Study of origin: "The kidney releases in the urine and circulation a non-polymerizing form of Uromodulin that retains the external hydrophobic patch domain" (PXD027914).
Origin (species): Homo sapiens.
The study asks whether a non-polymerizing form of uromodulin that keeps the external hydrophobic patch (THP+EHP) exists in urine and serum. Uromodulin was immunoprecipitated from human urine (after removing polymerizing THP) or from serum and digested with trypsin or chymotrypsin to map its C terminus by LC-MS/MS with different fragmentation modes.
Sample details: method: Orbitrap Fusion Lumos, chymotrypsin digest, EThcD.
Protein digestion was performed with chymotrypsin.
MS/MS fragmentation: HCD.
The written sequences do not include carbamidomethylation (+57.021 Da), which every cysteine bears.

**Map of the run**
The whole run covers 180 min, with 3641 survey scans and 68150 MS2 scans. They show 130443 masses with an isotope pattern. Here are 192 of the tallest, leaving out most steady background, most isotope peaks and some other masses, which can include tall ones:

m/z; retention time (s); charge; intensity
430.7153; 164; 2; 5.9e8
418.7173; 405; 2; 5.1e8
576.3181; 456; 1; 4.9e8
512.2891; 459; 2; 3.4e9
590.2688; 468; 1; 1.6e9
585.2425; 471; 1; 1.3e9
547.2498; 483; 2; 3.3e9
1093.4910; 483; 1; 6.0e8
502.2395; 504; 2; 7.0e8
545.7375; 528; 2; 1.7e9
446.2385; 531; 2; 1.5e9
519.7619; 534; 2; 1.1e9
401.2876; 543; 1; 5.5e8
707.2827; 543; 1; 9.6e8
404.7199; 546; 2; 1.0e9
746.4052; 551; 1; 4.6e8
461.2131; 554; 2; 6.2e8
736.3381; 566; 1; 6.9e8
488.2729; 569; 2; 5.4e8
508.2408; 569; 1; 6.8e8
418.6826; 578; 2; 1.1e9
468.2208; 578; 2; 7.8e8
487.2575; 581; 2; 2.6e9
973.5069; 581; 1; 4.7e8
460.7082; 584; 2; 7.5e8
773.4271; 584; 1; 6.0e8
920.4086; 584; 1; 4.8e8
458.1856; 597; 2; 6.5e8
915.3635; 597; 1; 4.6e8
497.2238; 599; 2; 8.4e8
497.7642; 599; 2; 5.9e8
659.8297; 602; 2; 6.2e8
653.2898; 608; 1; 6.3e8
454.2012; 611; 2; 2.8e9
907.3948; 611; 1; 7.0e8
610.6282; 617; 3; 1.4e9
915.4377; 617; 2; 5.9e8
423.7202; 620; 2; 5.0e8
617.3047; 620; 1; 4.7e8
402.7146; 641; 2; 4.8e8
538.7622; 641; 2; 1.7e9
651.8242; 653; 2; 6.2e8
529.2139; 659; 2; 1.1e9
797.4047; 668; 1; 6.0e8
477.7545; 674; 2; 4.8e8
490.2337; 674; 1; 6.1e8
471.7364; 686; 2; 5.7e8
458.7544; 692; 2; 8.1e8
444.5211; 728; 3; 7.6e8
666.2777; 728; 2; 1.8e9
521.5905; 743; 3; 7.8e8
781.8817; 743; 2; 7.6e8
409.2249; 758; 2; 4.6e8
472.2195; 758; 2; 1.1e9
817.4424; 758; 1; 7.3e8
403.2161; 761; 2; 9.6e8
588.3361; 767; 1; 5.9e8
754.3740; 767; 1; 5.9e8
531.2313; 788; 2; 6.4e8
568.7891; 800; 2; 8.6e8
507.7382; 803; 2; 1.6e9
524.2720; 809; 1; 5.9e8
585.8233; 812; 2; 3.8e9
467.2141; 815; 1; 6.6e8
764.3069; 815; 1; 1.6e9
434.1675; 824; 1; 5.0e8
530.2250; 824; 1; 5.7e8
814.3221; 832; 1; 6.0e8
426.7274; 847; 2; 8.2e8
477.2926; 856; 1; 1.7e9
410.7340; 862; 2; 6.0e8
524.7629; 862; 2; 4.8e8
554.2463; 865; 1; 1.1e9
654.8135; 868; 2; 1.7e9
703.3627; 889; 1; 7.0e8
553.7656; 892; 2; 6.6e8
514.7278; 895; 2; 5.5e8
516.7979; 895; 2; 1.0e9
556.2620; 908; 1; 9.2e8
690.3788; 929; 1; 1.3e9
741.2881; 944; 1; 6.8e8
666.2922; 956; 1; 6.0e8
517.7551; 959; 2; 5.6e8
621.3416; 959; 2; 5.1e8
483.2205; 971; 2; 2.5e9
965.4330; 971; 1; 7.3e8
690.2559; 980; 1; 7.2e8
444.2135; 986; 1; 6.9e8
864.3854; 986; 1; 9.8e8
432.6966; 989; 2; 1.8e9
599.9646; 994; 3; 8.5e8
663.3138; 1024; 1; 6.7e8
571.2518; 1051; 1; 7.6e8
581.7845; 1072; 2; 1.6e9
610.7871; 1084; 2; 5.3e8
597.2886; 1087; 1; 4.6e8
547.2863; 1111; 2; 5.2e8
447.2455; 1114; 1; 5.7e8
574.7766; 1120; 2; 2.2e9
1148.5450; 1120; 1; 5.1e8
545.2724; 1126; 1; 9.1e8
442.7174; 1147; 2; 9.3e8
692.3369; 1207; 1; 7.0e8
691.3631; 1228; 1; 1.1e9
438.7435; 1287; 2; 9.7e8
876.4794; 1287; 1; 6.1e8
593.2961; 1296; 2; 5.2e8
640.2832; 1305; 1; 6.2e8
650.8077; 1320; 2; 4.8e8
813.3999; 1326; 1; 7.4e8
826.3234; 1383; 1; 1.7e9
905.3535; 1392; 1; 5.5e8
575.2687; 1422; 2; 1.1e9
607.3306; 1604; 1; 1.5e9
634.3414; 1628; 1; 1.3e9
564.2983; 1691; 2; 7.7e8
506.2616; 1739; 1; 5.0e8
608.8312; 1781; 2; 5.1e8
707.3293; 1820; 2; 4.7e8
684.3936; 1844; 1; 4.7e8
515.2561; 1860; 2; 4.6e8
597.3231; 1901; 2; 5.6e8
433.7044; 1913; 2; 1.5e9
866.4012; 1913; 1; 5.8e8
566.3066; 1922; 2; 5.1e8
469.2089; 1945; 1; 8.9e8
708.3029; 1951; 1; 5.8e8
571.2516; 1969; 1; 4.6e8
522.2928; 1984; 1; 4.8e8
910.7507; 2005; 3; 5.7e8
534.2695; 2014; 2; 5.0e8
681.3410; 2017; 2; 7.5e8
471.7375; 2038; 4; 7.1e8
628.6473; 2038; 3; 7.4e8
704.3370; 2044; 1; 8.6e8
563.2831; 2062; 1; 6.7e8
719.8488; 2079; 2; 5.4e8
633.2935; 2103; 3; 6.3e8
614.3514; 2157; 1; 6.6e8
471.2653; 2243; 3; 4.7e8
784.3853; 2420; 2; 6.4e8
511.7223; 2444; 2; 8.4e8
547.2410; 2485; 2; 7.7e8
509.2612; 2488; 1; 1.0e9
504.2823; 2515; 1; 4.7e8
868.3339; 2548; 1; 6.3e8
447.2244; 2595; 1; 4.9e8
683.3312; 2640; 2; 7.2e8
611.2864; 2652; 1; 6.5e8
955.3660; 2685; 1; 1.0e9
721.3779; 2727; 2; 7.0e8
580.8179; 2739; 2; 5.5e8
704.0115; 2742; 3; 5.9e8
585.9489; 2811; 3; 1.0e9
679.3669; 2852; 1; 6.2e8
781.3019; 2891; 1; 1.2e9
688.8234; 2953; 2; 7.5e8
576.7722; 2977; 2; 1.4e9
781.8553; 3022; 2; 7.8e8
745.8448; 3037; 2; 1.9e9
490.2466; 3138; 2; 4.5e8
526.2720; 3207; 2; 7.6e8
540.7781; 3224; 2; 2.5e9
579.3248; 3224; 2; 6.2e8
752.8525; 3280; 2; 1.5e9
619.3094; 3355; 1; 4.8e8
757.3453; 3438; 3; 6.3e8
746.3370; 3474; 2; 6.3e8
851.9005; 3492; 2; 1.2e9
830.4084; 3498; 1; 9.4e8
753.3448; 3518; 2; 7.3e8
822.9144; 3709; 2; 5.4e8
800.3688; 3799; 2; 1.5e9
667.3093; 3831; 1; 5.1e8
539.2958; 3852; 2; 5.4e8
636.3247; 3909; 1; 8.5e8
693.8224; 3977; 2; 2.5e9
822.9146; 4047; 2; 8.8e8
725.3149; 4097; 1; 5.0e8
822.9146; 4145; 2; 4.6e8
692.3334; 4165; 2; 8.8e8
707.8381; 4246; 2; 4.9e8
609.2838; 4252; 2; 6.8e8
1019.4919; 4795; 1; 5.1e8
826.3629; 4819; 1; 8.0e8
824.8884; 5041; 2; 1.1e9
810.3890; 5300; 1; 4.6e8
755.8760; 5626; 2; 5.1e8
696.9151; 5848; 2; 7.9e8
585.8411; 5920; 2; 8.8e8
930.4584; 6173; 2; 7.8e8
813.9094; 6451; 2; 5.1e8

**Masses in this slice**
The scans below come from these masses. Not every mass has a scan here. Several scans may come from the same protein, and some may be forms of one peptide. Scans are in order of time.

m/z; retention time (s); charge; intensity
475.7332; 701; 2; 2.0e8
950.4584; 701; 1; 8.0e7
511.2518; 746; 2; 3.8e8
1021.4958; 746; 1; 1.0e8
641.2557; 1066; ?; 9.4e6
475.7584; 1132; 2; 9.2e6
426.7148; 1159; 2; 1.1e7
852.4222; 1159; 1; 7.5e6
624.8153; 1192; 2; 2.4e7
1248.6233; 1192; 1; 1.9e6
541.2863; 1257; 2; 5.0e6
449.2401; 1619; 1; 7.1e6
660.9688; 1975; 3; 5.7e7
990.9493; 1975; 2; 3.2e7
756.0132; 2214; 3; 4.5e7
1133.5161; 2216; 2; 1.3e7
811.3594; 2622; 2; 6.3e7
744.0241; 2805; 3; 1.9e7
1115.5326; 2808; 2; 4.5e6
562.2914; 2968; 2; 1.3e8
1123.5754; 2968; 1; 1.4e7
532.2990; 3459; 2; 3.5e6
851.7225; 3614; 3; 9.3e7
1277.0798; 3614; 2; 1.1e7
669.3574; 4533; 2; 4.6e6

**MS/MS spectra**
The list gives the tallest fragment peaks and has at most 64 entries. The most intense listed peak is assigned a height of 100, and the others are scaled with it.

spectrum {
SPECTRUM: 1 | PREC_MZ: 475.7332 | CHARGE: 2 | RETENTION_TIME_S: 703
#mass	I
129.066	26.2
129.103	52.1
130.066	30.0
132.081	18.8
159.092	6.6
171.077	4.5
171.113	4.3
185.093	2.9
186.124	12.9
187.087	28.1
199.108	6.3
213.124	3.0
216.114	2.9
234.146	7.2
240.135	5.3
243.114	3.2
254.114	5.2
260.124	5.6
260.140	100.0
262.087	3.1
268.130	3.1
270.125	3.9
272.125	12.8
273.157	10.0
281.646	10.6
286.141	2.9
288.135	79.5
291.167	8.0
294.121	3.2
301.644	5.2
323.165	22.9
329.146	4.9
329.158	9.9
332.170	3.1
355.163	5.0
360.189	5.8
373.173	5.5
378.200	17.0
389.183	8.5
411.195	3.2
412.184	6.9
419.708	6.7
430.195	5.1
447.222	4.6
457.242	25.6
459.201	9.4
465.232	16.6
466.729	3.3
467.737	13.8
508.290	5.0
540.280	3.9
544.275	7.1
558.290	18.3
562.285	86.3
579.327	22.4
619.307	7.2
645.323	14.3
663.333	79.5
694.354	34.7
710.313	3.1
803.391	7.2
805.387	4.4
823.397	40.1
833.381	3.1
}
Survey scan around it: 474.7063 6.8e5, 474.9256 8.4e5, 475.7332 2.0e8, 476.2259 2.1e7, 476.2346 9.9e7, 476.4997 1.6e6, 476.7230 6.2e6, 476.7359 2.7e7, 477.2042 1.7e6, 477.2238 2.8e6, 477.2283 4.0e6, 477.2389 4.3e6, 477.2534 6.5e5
Plausible peptides: {"TWTPSSGKS": "near certain, 99%"}
Peak assignments: 234.146 [y2]; 291.167 [y3]; 378.200 [y4]; 465.232 [y5]; 562.285 [y6]; 281.646 [y6++]; 663.333 [y7]; 332.170 [y7++]; 288.135 [b2]; 389.183 [b3]; 273.157 [y3-H2O]; 360.189 [y4-H2O]; 447.222 [y5-H2O]; 544.275 [y6-H2O]; 645.323 [y7-H2O]; 323.165 [y7-H2O++]; 270.125 [b2-H2O]; 260.140 [a2]; 466.729 [prec-H2O++]; 171.113 [int TP-CO]; 185.093 [int PS]; 186.124 [int GK]; 199.108 [int TP]; 254.114 [int PSS-H2O]; 268.130 [int TPS-H2O]; 272.125 [int PSS]; 286.141 [int TPS]; 329.146 [int PSSG]; 373.173 [int TPSS]; 457.242 [int PSSGK]; 159.092 [imm W]

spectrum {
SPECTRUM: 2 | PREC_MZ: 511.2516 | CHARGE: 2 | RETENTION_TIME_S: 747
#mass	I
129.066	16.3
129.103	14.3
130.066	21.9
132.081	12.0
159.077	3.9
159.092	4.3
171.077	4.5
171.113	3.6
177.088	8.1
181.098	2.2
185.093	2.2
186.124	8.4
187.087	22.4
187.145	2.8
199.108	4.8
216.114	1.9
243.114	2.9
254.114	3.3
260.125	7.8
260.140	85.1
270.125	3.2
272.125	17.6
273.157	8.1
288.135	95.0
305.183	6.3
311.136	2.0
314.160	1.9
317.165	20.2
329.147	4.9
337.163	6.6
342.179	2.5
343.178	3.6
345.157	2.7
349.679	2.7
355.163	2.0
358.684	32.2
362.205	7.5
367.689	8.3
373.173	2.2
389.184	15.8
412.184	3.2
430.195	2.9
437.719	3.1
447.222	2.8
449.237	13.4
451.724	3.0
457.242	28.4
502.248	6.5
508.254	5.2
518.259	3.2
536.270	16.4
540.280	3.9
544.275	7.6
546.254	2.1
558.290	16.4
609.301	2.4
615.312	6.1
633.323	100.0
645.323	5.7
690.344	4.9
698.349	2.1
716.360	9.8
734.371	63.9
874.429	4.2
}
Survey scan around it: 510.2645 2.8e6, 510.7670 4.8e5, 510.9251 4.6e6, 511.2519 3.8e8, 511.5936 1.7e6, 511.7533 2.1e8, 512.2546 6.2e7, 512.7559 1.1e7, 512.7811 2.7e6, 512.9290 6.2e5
Against scan 1, the neutral mass is about 71.04 Da heavier. The peaks in common include that scan's b2 and b3. Shifted by that mass: that scan's y2 to 305.183 (y3 here), y3 to 362.205 (y4 here), y4 to 449.237 (y5 here), y5 to 536.270 (y6 here), y6 to 633.323 (y7 here).
Plausible peptides: {"TWTPSSGKSA": "near certain, 99%"}
Peak assignments: 177.088 [y2]; 305.183 [y3]; 362.205 [y4]; 449.237 [y5]; 536.270 [y6]; 633.323 [y7]; 317.165 [y7++]; 734.371 [y8]; 367.689 [y8++]; 288.135 [b2]; 389.184 [b3]; 159.077 [y2-H2O]; 216.114 [y5-H2O++]; 518.259 [y6-H2O]; 260.125 [y6-NH3++]; 615.312 [y7-H2O]; 716.360 [y8-H2O]; 358.684 [y8-H2O++]; 451.724 [y9-H2O++]; 270.125 [b2-H2O]; 260.140 [a2]; 502.248 [prec-H2O++]; 171.113 [int TP-CO]; 181.098 [int TP-H2O]; 185.093 [int PS]; 186.124 [int GK]; 199.108 [int TP]; 254.114 [int PSS-H2O]; 272.125 [int PSS]; 273.157 [int SGK]; 329.147 [int PSSG]; 373.173 [int TPSS]; 457.242 [int PSSGK]; 544.275 [int PSSGKS]; 159.092 [imm W]

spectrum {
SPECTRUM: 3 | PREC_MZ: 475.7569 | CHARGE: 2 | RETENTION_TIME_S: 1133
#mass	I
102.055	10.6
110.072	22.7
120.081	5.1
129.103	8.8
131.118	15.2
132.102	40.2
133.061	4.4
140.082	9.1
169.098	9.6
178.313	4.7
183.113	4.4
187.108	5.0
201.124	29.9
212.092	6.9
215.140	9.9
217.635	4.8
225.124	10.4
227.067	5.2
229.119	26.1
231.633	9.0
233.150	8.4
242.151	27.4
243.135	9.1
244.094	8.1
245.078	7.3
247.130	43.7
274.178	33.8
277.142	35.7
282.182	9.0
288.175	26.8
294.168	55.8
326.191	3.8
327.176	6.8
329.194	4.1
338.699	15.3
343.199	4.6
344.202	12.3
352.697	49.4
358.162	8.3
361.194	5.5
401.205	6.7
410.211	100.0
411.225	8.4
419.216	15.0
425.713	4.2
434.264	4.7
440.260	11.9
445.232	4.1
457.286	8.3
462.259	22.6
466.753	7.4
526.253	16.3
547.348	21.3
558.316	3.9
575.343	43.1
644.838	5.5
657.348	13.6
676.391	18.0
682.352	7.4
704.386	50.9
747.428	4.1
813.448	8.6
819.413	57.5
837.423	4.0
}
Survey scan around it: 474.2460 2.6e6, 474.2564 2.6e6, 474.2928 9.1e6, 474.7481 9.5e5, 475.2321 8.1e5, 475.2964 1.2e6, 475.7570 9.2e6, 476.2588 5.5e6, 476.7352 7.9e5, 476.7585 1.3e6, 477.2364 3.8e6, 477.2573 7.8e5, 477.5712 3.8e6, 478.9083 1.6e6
Plausible peptides: {"HRPALEDL": "near certain, 99%"}
Peak assignments: 132.102 [y1]; 247.130 [y2]; 657.348 [y6]; 813.448 [y7]; 294.168 [b2]; 462.259 [b4]; 231.633 [b4++]; 575.343 [b5]; 288.175 [b5++]; 704.386 [b6]; 352.697 [b6++]; 819.413 [b7]; 410.211 [b7++]; 229.119 [y2-H2O]; 358.162 [y3-H2O]; 277.142 [b2-NH3]; 445.232 [b4-NH3]; 558.316 [b5-NH3]; 401.205 [b7-H2O++]; 434.264 [a4]; 547.348 [a5]; 676.391 [a6]; 466.753 [prec-H2O++]; 169.098 [int PA]; 215.140 [int LE-CO]; 225.124 [int LE-H2O]; 227.067 [int ED-H2O]; 243.135 [int LE]; 245.078 [int ED]; 282.182 [int PAL]; 411.225 [int PALE]; 526.253 [int PALED]; 102.055 [imm E]; 110.072 [imm H]

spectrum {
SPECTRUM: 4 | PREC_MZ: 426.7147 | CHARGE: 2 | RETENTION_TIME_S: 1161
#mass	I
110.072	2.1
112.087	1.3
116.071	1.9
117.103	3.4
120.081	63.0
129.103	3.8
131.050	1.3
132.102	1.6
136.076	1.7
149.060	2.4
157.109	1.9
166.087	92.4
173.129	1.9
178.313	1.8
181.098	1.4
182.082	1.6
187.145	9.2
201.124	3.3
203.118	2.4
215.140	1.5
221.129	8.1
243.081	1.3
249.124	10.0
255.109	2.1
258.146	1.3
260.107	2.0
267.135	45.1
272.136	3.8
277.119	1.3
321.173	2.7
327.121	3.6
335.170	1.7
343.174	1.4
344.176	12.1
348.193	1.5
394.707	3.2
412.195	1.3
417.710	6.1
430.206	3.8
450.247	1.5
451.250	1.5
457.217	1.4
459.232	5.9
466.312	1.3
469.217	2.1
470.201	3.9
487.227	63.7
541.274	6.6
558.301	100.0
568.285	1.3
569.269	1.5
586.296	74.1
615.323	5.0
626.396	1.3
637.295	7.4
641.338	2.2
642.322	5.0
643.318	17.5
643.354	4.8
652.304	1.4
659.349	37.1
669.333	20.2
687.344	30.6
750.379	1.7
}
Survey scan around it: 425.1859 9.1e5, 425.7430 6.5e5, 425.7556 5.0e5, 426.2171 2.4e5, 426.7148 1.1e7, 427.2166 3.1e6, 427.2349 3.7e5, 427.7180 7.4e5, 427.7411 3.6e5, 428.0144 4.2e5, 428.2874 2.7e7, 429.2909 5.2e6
Plausible peptides: {"RDASGVTF": "very likely, 95%"}
Peak assignments: 166.087 [y1]; 267.135 [y2]; 272.136 [b2]; 343.174 [b3]; 430.206 [b4]; 487.227 [b5]; 586.296 [b6]; 687.344 [b7]; 344.176 [b7++]; 249.124 [y2-H2O]; 348.193 [y3-H2O]; 255.109 [b2-NH3]; 412.195 [b4-H2O]; 469.217 [b5-H2O]; 470.201 [b5-NH3]; 568.285 [b6-H2O]; 569.269 [b6-NH3]; 669.333 [b7-H2O]; 335.170 [b7-H2O++]; 459.232 [a5]; 558.301 [a6]; 659.349 [a7]; 417.710 [prec-H2O++]; 173.129 [int VT-CO]; 201.124 [int VT]; 258.146 [int GVT]; 112.087 [imm R-NH3]; 120.081 [imm F]

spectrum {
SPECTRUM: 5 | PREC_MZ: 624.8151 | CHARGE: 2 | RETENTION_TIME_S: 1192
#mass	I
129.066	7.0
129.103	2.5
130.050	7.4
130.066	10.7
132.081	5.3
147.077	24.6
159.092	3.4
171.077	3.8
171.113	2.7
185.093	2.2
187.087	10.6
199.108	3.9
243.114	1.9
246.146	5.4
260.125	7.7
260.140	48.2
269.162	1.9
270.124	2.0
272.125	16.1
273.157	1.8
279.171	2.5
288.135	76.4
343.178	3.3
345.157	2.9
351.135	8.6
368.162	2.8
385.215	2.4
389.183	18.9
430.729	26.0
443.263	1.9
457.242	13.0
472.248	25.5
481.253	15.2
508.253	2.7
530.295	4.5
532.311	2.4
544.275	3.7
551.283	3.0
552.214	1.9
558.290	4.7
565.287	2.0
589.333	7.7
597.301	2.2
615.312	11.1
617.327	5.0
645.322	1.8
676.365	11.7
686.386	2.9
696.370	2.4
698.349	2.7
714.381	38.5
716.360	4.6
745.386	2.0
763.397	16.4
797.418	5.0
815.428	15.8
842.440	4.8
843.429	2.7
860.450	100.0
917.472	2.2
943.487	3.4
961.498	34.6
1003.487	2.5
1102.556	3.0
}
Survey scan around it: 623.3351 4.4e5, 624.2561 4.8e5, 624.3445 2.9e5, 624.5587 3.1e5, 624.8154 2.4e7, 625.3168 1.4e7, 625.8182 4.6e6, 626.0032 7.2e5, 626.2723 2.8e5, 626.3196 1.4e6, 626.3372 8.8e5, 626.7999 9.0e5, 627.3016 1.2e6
Against scan 2, this peptide measures about 227.13 Da heavier. Shared peaks include scan 2's b2 and b3. Shifted by that mass: scan 2's y3 to 532.311 (y5 here), y4 to 589.333 (y6 here), y5 to 676.365 (y7 here), y6 to 763.397 (y8 here), y7 to 860.450 (y9 here).
Plausible peptides: {"TWTPSSGKSAVQ": "near certain, 99%"}
Peak assignments: 147.077 [y1]; 246.146 [y2]; 532.311 [y5]; 589.333 [y6]; 676.365 [y7]; 763.397 [y8]; 860.450 [y9]; 430.729 [y9++]; 961.498 [y10]; 481.253 [y10++]; 288.135 [b2]; 389.183 [b3]; 1003.487 [b10]; 1102.556 [b11]; 129.066 [y1-H2O]; 130.050 [y1-NH3]; 745.386 [y8-H2O]; 842.440 [y9-H2O]; 843.429 [y9-NH3]; 943.487 [y10-H2O]; 472.248 [y10-H2O++]; 565.287 [y11-H2O++]; 270.124 [b2-H2O]; 260.140 [a2]; 171.113 [int AV]; 185.093 [int PS]; 199.108 [int TP]; 272.125 [int PSS]; 273.157 [int SGK]; 457.242 [int PSSGK]; 544.275 [int PSSGKS]; 159.092 [imm W]

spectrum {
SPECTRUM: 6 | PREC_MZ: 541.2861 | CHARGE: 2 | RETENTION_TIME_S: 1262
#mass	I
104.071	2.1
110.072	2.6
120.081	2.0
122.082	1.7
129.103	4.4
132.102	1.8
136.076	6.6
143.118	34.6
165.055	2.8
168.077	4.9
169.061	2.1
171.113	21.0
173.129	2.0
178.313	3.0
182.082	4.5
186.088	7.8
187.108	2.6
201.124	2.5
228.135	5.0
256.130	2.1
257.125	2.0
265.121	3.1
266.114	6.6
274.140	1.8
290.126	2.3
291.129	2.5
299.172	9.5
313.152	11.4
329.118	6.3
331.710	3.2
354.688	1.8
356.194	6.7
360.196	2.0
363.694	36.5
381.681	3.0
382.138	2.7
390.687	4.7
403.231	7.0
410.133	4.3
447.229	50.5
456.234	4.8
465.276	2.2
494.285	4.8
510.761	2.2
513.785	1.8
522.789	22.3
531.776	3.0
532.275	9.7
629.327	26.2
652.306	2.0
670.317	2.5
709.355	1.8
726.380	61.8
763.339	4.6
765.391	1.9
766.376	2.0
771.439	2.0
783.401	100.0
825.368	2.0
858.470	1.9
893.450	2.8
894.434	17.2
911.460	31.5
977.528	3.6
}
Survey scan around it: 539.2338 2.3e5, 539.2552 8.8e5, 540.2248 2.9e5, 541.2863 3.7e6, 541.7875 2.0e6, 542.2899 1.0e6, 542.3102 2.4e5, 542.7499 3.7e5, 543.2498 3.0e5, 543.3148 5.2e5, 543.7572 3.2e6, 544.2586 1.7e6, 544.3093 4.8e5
Plausible peptides: {"AVQGPPERDL": "near certain, 99%"}
Peak assignments: 132.102 [y1]; 403.231 [y3]; 532.275 [y4]; 629.327 [y5]; 726.380 [y6]; 363.694 [y6++]; 783.401 [y7]; 911.460 [y8]; 456.234 [y8++]; 171.113 [b2]; 299.172 [b3]; 356.194 [b4]; 709.355 [y6-NH3]; 354.688 [y6-H2O++]; 765.391 [y7-H2O]; 766.376 [y7-NH3]; 893.450 [y8-H2O]; 894.434 [y8-NH3]; 447.229 [y8-H2O++]; 143.118 [a2]; 186.088 [int QG]; 228.135 [int VQ]

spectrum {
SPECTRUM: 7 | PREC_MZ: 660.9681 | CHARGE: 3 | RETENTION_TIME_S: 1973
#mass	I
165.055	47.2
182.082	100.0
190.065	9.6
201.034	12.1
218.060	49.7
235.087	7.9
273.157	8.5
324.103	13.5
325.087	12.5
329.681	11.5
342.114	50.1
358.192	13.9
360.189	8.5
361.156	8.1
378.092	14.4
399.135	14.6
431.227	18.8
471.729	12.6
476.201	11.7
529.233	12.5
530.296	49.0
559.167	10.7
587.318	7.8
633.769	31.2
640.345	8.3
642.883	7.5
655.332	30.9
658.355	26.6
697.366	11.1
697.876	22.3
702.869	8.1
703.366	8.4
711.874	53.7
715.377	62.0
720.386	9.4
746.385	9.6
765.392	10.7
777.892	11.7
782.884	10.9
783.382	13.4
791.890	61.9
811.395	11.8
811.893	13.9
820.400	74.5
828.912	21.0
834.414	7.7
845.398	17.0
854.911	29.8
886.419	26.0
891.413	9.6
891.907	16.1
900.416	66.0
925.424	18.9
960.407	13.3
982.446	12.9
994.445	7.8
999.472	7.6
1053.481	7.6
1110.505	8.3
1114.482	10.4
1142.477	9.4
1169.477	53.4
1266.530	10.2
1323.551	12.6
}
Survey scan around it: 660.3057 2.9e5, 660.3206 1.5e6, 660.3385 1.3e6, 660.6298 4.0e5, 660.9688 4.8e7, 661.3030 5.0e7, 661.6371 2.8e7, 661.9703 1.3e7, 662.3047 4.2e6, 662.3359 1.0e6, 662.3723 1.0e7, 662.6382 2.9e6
Plausible peptides: {"SGKSAVQGPPERDLCGCY": "near certain, 99%"}
Peak assignments: 182.082 [y1]; 342.114 [y2]; 399.135 [y3]; 559.167 [y4]; 1169.477 [y9]; 1266.530 [y10]; 633.769 [y10++]; 1323.551 [y11]; 273.157 [b3]; 360.189 [b4]; 431.227 [b5]; 530.296 [b6]; 658.355 [b7]; 329.681 [b7++]; 715.377 [b8]; 358.192 [b8++]; 655.332 [b13++]; 711.874 [b14++]; 791.890 [b15++]; 820.400 [b16++]; 900.416 [b17++]; 324.103 [y2-H2O]; 640.345 [b7-H2O]; 697.366 [b8-H2O]; 702.869 [b14-H2O++]; 703.366 [b14-NH3++]; 782.884 [b15-H2O++]; 783.382 [b15-NH3++]; 811.395 [b16-H2O++]; 811.893 [b16-NH3++]; 891.413 [b17-H2O++]; 891.907 [b17-NH3++]; 190.065 [int CG-CO]; 218.060 [int CG]; 378.092 [int CGC]

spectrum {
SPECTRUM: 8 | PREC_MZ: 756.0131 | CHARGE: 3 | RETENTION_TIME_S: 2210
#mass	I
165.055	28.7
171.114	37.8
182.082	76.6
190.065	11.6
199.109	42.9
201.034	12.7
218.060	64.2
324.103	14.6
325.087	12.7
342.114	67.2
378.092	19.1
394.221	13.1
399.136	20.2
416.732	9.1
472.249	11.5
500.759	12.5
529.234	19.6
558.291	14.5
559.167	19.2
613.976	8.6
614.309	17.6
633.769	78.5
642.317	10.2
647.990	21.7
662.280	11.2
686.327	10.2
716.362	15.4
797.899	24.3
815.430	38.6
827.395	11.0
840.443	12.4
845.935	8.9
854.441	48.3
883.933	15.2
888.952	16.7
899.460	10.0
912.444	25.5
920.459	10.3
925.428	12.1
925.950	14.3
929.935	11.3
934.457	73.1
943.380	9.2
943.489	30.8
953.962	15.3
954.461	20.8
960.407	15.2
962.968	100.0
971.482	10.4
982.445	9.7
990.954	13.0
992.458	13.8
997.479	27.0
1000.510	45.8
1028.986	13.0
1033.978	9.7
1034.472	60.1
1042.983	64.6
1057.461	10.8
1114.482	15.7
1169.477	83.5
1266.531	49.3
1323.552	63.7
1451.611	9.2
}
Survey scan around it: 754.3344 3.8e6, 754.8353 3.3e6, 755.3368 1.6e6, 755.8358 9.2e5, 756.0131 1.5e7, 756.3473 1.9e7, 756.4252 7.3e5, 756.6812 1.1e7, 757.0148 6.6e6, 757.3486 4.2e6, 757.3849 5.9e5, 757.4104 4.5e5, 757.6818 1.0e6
Against scan 7, the neutral mass is about 285.14 Da heavier. Recurring here: scan 7's y1, y2, y3, y4, y9, y10, y10++ and y11. Moved by the same mass, divided by the ion's charge: scan 7's b3 to 558.291 (b6 here), b5 to 716.362 (b8 here), b6 to 815.430 (b9 here), b7 to 943.489 (b10 here), b7++ to 472.249 (b10++ here).
Plausible peptides: {"TPSSGKSAVQGPPERDLCGCY": "near certain, 99%"}
Peak assignments: 182.082 [y1]; 342.114 [y2]; 399.136 [y3]; 559.167 [y4]; 943.380 [y7]; 1169.477 [y9]; 1266.531 [y10]; 633.769 [y10++]; 1323.552 [y11]; 662.280 [y11++]; 1451.611 [y12]; 990.954 [y18++]; 1034.472 [y19++]; 199.109 [b2]; 558.291 [b6]; 716.362 [b8]; 815.430 [b9]; 943.489 [b10]; 472.249 [b10++]; 1000.510 [b11]; 500.759 [b11++]; 797.899 [b16++]; 854.441 [b17++]; 934.457 [b18++]; 962.968 [b19++]; 1042.983 [b20++]; 324.103 [y2-H2O]; 982.445 [y18-NH3++]; 845.935 [b17-NH3++]; 925.950 [b18-NH3++]; 953.962 [b19-H2O++]; 954.461 [b19-NH3++]; 1033.978 [b20-H2O++]; 171.114 [a2]; 190.065 [int CG-CO]; 218.060 [int CG]; 378.092 [int CGC]

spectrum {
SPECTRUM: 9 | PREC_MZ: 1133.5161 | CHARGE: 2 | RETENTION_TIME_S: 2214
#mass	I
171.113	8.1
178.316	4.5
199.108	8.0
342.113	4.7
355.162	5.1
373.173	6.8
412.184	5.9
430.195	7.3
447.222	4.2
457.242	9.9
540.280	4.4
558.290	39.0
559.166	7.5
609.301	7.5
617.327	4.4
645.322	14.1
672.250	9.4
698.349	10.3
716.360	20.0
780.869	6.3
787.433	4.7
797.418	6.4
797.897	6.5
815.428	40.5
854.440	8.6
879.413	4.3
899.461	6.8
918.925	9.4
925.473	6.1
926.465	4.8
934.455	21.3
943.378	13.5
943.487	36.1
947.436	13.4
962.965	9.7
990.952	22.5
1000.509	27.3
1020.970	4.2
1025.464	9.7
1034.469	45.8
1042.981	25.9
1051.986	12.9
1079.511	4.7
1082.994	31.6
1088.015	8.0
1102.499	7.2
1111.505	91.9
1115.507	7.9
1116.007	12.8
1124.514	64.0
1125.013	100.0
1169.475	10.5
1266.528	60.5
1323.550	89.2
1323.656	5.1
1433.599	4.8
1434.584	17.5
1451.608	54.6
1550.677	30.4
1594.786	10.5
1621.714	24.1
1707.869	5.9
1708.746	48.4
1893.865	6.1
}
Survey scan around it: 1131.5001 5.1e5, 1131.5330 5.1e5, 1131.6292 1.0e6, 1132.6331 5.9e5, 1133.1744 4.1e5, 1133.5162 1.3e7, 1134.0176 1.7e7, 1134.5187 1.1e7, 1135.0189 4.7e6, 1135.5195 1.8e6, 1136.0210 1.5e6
The same neutral mass as scan 8, in a different charge state and at about the same time. The peaks in common include scan 8's y4, y7, y9, y10, y11, y12, y18++ and y19++.
Plausible peptides: {"TPSSGKSAVQGPPERDLCGCY": "near certain, 99%"}
Peak assignments: 342.113 [y2]; 559.166 [y4]; 672.250 [y5]; 943.378 [y7]; 1169.475 [y9]; 1266.528 [y10]; 1323.550 [y11]; 1451.608 [y12]; 1550.677 [y13]; 1621.714 [y14]; 1708.746 [y15]; 918.925 [y16++]; 1893.865 [y17]; 947.436 [y17++]; 990.952 [y18++]; 1034.469 [y19++]; 1082.994 [y20++]; 199.108 [b2]; 373.173 [b4]; 430.195 [b5]; 558.290 [b6]; 645.322 [b7]; 716.360 [b8]; 815.428 [b9]; 943.487 [b10]; 1000.509 [b11]; 1323.656 [b14]; 1594.786 [b16]; 797.897 [b16++]; 1707.869 [b17]; 854.440 [b17++]; 934.455 [b18++]; 962.965 [b19++]; 1042.981 [b20++]; 1433.599 [y12-H2O]; 1434.584 [y12-NH3]; 1025.464 [y19-H2O++]; 355.162 [b4-H2O]; 412.184 [b5-H2O]; 540.280 [b6-H2O]; 698.349 [b8-H2O]; 797.418 [b9-H2O]; 925.473 [b10-H2O]; 926.465 [b10-NH3]; 171.113 [a2]; 617.327 [a7]; 787.433 [a9]; 1124.514 [prec-H2O++]; 1125.013 [prec-NH3++]; 457.242 [int PSSGK]

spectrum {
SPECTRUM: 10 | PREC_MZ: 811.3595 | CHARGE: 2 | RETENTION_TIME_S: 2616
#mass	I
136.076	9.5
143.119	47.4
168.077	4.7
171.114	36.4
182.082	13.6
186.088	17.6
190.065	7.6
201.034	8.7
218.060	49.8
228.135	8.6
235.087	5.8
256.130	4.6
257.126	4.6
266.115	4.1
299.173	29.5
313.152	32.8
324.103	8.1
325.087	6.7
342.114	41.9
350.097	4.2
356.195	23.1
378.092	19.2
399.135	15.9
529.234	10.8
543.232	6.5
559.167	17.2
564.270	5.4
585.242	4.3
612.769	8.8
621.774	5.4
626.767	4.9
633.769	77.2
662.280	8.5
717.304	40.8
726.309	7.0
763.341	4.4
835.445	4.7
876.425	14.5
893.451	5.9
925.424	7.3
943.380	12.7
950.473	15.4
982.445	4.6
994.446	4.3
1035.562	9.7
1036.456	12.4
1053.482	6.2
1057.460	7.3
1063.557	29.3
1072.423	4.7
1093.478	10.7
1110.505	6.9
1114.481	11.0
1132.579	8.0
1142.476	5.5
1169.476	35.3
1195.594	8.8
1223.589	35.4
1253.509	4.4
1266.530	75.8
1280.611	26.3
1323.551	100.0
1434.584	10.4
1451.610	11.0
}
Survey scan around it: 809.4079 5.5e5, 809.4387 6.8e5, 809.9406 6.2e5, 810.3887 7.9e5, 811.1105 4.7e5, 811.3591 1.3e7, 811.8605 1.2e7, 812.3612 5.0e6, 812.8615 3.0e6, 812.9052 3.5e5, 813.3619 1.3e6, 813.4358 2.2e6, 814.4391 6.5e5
Relative to scan 7, the neutral mass is about 359.18 Da lighter. The peaks in common include scan 7's y1, y2, y3, y4, y9, y10, y10++ and y11. Moved by the same mass: that scan's b6 to 171.114 (b2 here), b7 to 299.173 (b3 here), b8 to 356.195 (b4 here).
Plausible peptides: {"AVQGPPERDLCGCY": "near certain, 99%"}
Peak assignments: 182.082 [y1]; 342.114 [y2]; 399.135 [y3]; 559.167 [y4]; 943.380 [y7]; 1072.423 [y8]; 1169.476 [y9]; 585.242 [y9++]; 1266.530 [y10]; 633.769 [y10++]; 1323.551 [y11]; 662.280 [y11++]; 1451.610 [y12]; 726.309 [y12++]; 171.114 [b2]; 299.173 [b3]; 356.195 [b4]; 835.445 [b8]; 950.473 [b9]; 1063.557 [b10]; 1223.589 [b11]; 1280.611 [b12]; 324.103 [y2-H2O]; 1434.584 [y12-NH3]; 717.304 [y12-H2O++]; 143.119 [a2]; 1035.562 [a10]; 1195.594 [a11]; 186.088 [int QG]; 190.065 [int CG-CO]; 218.060 [int CG]; 228.135 [int VQ]; 378.092 [int CGC]; 136.076 [imm Y]

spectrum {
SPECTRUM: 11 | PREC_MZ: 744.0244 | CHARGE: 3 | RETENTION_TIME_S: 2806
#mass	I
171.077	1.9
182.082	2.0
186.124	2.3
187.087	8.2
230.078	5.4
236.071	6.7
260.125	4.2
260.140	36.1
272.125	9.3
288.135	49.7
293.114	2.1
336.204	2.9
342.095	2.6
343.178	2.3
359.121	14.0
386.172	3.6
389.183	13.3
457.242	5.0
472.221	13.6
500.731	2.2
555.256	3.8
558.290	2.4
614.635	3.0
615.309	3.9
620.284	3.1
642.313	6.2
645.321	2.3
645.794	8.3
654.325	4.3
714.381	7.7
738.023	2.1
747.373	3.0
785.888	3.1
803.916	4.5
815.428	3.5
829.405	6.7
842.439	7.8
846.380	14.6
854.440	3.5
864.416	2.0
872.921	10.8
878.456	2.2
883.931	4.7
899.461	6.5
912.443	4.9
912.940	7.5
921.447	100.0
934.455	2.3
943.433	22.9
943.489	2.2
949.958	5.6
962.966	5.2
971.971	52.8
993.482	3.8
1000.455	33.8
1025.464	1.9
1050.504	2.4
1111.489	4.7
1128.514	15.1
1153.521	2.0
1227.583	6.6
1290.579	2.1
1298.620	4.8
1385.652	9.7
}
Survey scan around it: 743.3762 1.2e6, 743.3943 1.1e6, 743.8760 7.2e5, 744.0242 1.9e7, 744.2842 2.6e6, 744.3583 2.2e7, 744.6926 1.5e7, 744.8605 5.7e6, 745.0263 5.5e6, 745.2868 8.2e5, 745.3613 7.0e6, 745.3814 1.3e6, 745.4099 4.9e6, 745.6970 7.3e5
Relative to scan 5, this peptide measures about 981.44 Da heavier. The peaks in common include scan 5's b2 and b3. Moved by the same mass, divided by the ion's charge: scan 5's y1 to 1128.514 (y10 here), y2 to 1227.583 (y11 here), y9++ to 921.447 (y18++ here), y10++ to 971.971 (y19++ here).
Plausible peptides: {"TWTPSSGKSAVQGPPERDLCG": "near certain, 99%"}
Peak assignments: 236.071 [y2]; 620.284 [y5]; 846.380 [y7]; 943.433 [y8]; 472.221 [y8++]; 1000.455 [y9]; 500.731 [y9++]; 1128.514 [y10]; 1227.583 [y11]; 1298.620 [y12]; 1385.652 [y13]; 785.888 [y15++]; 829.405 [y16++]; 872.921 [y17++]; 921.447 [y18++]; 614.635 [y18+++]; 971.971 [y19++]; 288.135 [b2]; 389.183 [b3]; 1111.489 [y10-NH3]; 912.443 [y18-H2O++]; 912.940 [y18-NH3++]; 962.966 [y19-H2O++]; 555.256 [b5-H2O]; 260.140 [a2]; 738.023 [prec-H2O+++]; 186.124 [int GK]; 272.125 [int PSS]; 457.242 [int PSSGK]

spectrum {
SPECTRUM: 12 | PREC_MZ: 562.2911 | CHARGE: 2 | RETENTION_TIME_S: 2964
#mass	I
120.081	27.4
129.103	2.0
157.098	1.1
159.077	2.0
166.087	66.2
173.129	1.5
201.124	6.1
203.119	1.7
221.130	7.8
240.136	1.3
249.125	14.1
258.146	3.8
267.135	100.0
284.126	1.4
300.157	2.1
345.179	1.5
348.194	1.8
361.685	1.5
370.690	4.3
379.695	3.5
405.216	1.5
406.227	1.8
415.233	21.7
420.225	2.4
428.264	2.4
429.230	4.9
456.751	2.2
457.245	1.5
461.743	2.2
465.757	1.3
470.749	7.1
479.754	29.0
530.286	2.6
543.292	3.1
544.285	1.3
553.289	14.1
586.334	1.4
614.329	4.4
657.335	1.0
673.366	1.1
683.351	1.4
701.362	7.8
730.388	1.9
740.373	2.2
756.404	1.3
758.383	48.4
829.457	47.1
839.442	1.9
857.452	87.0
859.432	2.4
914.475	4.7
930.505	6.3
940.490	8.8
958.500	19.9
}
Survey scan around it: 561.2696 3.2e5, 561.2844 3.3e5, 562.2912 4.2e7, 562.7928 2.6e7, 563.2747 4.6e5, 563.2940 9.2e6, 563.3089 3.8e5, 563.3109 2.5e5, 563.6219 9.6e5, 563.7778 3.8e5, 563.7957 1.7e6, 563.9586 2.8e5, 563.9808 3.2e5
Compared with scan 4, the neutral mass is about 271.15 Da heavier. Shared peaks include scan 4's y1 and y2. Shifted by that mass: that scan's b2 to 543.292 (b5 here), b3 to 614.329 (b6 here), b4 to 701.362 (b7 here), b5 to 758.383 (b8 here), b6 to 857.452 (b9 here).
Plausible peptides: {"TGLRDASGVTF": "near certain, 99%"}
Peak assignments: 166.087 [y1]; 267.135 [y2]; 159.077 [b2]; 428.264 [b4]; 543.292 [b5]; 614.329 [b6]; 701.362 [b7]; 758.383 [b8]; 379.695 [b8++]; 857.452 [b9]; 429.230 [b9++]; 958.500 [b10]; 479.754 [b10++]; 249.125 [y2-H2O]; 348.194 [y3-H2O]; 405.216 [y4-H2O]; 683.351 [b7-H2O]; 740.373 [b8-H2O]; 370.690 [b8-H2O++]; 839.442 [b9-H2O]; 420.225 [b9-H2O++]; 940.490 [b10-H2O]; 470.749 [b10-H2O++]; 586.334 [a6]; 673.366 [a7]; 730.388 [a8]; 829.457 [a9]; 930.505 [a10]; 553.289 [prec-H2O++]; 129.103 [int GV-CO]; 157.098 [int GV]; 173.129 [int VT-CO]; 201.124 [int VT]; 240.136 [int GVT-H2O]; 258.146 [int GVT]; 345.179 [int SGVT]; 120.081 [imm F]

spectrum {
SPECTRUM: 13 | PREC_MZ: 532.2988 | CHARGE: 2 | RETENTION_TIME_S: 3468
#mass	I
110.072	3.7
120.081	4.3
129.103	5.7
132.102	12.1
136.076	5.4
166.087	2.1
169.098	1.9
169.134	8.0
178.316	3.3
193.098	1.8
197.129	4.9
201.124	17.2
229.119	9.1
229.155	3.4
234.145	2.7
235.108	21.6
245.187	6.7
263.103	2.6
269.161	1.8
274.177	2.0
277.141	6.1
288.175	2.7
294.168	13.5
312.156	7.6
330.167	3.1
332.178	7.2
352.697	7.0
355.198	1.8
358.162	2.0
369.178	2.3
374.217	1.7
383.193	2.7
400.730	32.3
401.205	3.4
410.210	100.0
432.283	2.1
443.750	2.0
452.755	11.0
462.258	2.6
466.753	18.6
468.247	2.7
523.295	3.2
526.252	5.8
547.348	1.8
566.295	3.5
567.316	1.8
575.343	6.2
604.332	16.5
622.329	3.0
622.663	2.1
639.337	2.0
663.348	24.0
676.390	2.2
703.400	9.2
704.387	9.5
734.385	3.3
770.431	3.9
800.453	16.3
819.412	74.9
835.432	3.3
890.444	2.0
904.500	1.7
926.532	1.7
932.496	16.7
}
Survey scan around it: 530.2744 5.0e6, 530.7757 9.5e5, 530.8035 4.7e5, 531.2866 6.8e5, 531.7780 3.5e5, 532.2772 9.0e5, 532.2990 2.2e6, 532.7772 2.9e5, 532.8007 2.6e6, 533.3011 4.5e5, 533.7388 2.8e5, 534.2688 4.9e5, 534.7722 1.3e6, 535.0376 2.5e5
Compared with scan 3, this peptide measures about 113.08 Da heavier. Recurring here: scan 3's b4, b5, b5++, b6, b6++, b7, b7++ and y1. Shifted by that mass: scan 3's y6 to 770.431 (y7 here), y7 to 926.532 (y8 here).
Plausible peptides: {"HRPALEDLL": "very likely, 95%"}
Peak assignments: 132.102 [y1]; 245.187 [y2]; 770.431 [y7]; 926.532 [y8]; 294.168 [b2]; 462.258 [b4]; 575.343 [b5]; 288.175 [b5++]; 704.387 [b6]; 352.697 [b6++]; 819.412 [b7]; 410.210 [b7++]; 932.496 [b8]; 466.753 [b8++]; 277.141 [b2-NH3]; 401.205 [b7-H2O++]; 547.348 [a5]; 676.390 [a6]; 904.500 [a8]; 523.295 [prec-H2O++]; 169.098 [int PA]; 201.124 [int DL-CO]; 229.119 [int DL]; 358.162 [int LED]; 526.252 [int PALED]; 639.337 [int PALEDL]; 110.072 [imm H]

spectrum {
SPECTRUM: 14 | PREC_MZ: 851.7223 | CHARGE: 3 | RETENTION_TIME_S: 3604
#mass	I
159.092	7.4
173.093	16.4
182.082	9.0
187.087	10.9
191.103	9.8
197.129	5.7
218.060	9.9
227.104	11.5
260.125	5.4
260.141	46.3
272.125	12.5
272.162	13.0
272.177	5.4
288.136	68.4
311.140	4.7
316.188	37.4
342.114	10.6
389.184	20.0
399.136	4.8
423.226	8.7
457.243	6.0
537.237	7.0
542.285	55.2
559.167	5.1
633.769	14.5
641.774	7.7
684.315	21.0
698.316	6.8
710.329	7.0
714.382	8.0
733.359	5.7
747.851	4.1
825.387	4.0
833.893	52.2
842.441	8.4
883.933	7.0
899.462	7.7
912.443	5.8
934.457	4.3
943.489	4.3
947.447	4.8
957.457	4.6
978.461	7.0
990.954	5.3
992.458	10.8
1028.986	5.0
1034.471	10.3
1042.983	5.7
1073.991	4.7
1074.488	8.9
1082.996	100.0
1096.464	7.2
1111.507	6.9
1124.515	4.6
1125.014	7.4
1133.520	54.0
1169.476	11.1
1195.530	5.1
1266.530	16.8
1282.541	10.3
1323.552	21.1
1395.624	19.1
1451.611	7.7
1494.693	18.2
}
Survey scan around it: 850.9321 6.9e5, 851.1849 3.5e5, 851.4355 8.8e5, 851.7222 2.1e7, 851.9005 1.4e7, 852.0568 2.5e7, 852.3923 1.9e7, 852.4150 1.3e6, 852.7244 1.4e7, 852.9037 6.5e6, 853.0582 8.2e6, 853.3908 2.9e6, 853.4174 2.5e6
Against scan 9, the neutral mass is about 287.13 Da heavier. Recurring here: scan 9's y4, y9, y10, y11, y12, y18++, y19++ and y20++.
Plausible peptides: {"TWTPSSGKSAVQGPPERDLCGCY": "near certain, 99%"}
Peak assignments: 182.082 [y1]; 342.114 [y2]; 399.136 [y3]; 559.167 [y4]; 1169.476 [y9]; 1266.530 [y10]; 633.769 [y10++]; 1323.552 [y11]; 1451.611 [y12]; 990.954 [y18++]; 1034.471 [y19++]; 1082.996 [y20++]; 1133.520 [y21++]; 288.136 [b2]; 389.184 [b3]; 1073.991 [y20-H2O++]; 1074.488 [y20-NH3++]; 1124.515 [y21-H2O++]; 1125.014 [y21-NH3++]; 260.141 [a2]; 218.060 [int CG]; 227.104 [int PE]; 272.125 [int PSS]; 457.243 [int PSSGK]; 159.092 [imm W]

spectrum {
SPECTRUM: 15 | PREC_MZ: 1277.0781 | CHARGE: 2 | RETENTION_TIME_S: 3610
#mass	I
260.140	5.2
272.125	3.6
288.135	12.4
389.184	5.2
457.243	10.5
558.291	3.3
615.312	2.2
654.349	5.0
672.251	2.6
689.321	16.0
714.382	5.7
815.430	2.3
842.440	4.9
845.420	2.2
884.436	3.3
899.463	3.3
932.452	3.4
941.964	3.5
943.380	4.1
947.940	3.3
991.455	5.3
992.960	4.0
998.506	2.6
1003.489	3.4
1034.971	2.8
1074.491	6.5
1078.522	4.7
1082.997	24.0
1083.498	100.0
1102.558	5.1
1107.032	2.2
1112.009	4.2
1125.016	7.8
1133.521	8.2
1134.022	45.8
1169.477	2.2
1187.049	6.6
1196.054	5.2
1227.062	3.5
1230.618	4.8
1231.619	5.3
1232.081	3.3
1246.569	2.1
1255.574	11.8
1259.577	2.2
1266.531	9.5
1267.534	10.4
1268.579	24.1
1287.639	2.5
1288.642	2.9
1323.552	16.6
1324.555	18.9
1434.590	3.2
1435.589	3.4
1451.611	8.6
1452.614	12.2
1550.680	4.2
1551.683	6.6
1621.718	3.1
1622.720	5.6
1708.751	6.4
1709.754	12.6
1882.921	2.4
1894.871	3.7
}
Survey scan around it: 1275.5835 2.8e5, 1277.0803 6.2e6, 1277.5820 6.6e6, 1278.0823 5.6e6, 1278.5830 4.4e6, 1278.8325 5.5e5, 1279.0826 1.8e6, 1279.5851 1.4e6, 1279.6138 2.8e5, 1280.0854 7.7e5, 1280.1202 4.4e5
The same neutral mass as scan 14, at another charge and at about the same time. Recurring here: that scan's b2, b3, y9, y10, y11, y12, y20++ and y21++.
Plausible peptides: {"TWTPSSGKSAVQGPPERDLCGCY": "near certain, 99%"}
Peak assignments: 672.251 [y5]; 943.380 [y7]; 1169.477 [y9]; 1266.531 [y10]; 1323.552 [y11]; 1451.611 [y12]; 1550.680 [y13]; 1621.718 [y14]; 1708.751 [y15]; 1082.997 [y20++]; 1133.521 [y21++]; 288.135 [b2]; 389.184 [b3]; 845.420 [b8]; 932.452 [b9]; 1003.489 [b10]; 1102.558 [b11]; 1230.618 [b12]; 1287.639 [b13]; 1434.590 [y12-NH3]; 1074.491 [y20-NH3++]; 1125.016 [y21-NH3++]; 260.140 [a2]; 1268.579 [prec-NH3++]; 272.125 [int PSS]; 457.243 [int PSSGK]; 1231.619 [b12 isotope]; 1267.534 [y10 isotope]; 1288.642 [b13 isotope]; 1324.555 [y11 isotope]; 1435.589 [y12-NH3 isotope]; 1452.614 [y12 isotope]; 1551.683 [y13 isotope]; 1622.720 [y14 isotope]; 1709.754 [y15 isotope]

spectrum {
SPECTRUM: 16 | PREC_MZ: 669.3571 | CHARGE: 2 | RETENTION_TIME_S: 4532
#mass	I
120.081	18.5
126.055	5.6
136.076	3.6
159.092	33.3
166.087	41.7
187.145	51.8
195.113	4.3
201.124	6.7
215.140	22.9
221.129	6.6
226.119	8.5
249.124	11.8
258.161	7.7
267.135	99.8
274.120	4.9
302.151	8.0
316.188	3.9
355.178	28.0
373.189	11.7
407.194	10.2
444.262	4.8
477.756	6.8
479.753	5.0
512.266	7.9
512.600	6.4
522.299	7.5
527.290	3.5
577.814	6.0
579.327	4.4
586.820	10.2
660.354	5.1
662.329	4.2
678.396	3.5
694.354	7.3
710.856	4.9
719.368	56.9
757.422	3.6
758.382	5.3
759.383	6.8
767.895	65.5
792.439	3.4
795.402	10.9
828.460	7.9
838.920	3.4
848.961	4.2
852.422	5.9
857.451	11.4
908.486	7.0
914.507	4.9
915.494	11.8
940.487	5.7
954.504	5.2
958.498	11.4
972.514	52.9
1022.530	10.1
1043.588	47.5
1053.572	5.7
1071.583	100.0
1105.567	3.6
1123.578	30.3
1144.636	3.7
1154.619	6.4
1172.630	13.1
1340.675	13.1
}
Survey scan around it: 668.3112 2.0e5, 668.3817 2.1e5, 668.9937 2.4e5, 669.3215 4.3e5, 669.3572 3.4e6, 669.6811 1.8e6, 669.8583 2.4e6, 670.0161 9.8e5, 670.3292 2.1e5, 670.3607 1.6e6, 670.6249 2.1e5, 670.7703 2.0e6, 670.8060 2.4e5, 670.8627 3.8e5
Relative to scan 12, this peptide measures about 214.13 Da heavier. Shared peaks include scan 12's y1 and y2. Moved by the same mass: that scan's b5 to 757.422 (b7 here), b6 to 828.460 (b8 here), b7 to 915.494 (b9 here), b8 to 972.514 (b10 here), b9 to 1071.583 (b11 here).
Plausible peptides: {"TLTGLRDASGVTF": "near certain, 99%"}
Peak assignments: 166.087 [y1]; 267.135 [y2]; 852.422 [y8]; 1022.530 [y10]; 1123.578 [y11]; 215.140 [b2]; 316.188 [b3]; 757.422 [b7]; 828.460 [b8]; 915.494 [b9]; 972.514 [b10]; 1071.583 [b11]; 1172.630 [b12]; 586.820 [b12++]; 249.124 [y2-H2O]; 1105.567 [y11-H2O]; 954.504 [b10-H2O]; 477.756 [b10-H2O++]; 1053.572 [b11-H2O]; 527.290 [b11-H2O++]; 1154.619 [b12-H2O]; 577.814 [b12-H2O++]; 187.145 [a2]; 1043.588 [a11]; 1144.636 [a12]; 660.354 [prec-H2O++]; 201.124 [int VT]; 120.081 [imm F]

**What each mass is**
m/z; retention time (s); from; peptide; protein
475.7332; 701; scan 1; TWTPSSGKS; IGHA1 (or a close relative)
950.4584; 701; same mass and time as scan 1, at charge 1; TWTPSSGKS; IGHA1 (or a close relative)
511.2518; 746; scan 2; TWTPSSGKSA; IGHA1 (or a close relative)
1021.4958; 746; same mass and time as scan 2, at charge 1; TWTPSSGKSA; IGHA1 (or a close relative)
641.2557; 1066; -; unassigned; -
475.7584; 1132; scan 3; HRPALEDL; IGHA1 (or a close relative)
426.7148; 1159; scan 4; RDASGVTF; IGHA1
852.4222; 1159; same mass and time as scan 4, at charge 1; RDASGVTF; IGHA1
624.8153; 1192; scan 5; TWTPSSGKSAVQ; IGHA1 (or a close relative)
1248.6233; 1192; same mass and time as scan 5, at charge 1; TWTPSSGKSAVQ; IGHA1 (or a close relative)
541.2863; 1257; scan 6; AVQGPPERDL; IGHA1 (or a close relative)
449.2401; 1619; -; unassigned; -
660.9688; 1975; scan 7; SGKSAVQGPPERDLCGCY; IGHA1 (or a close relative)
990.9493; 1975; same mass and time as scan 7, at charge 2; SGKSAVQGPPERDLCGCY; IGHA1 (or a close relative)
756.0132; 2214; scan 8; TPSSGKSAVQGPPERDLCGCY; IGHA1 (or a close relative)
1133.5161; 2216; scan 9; TPSSGKSAVQGPPERDLCGCY; IGHA1 (or a close relative)
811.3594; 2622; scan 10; AVQGPPERDLCGCY; IGHA1 (or a close relative)
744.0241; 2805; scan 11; TWTPSSGKSAVQGPPERDLCG; IGHA1 (or a close relative)
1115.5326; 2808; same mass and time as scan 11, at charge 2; TWTPSSGKSAVQGPPERDLCG; IGHA1 (or a close relative)
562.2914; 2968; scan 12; TGLRDASGVTF; IGHA1
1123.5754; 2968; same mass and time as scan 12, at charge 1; TGLRDASGVTF; IGHA1
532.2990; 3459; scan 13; HRPALEDLL; IGHA1 (or a close relative)
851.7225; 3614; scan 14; TWTPSSGKSAVQGPPERDLCGCY; IGHA1 (or a close relative)
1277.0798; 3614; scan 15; TWTPSSGKSAVQGPPERDLCGCY; IGHA1 (or a close relative)
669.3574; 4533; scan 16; TLTGLRDASGVTF; IGHA1

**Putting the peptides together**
- Scans 1, 2, 3, 4, 5, 6, 7, 8, 9, 10, 11, 12, 13, 14, 15 and 16: 14 peptides of Immunoglobulin heavy constant alpha 1 (IGHA1, P01876). These scans cover residues 130-138 and 148-183 of its 398 residues. 11 of the peptides could also come from a close relative.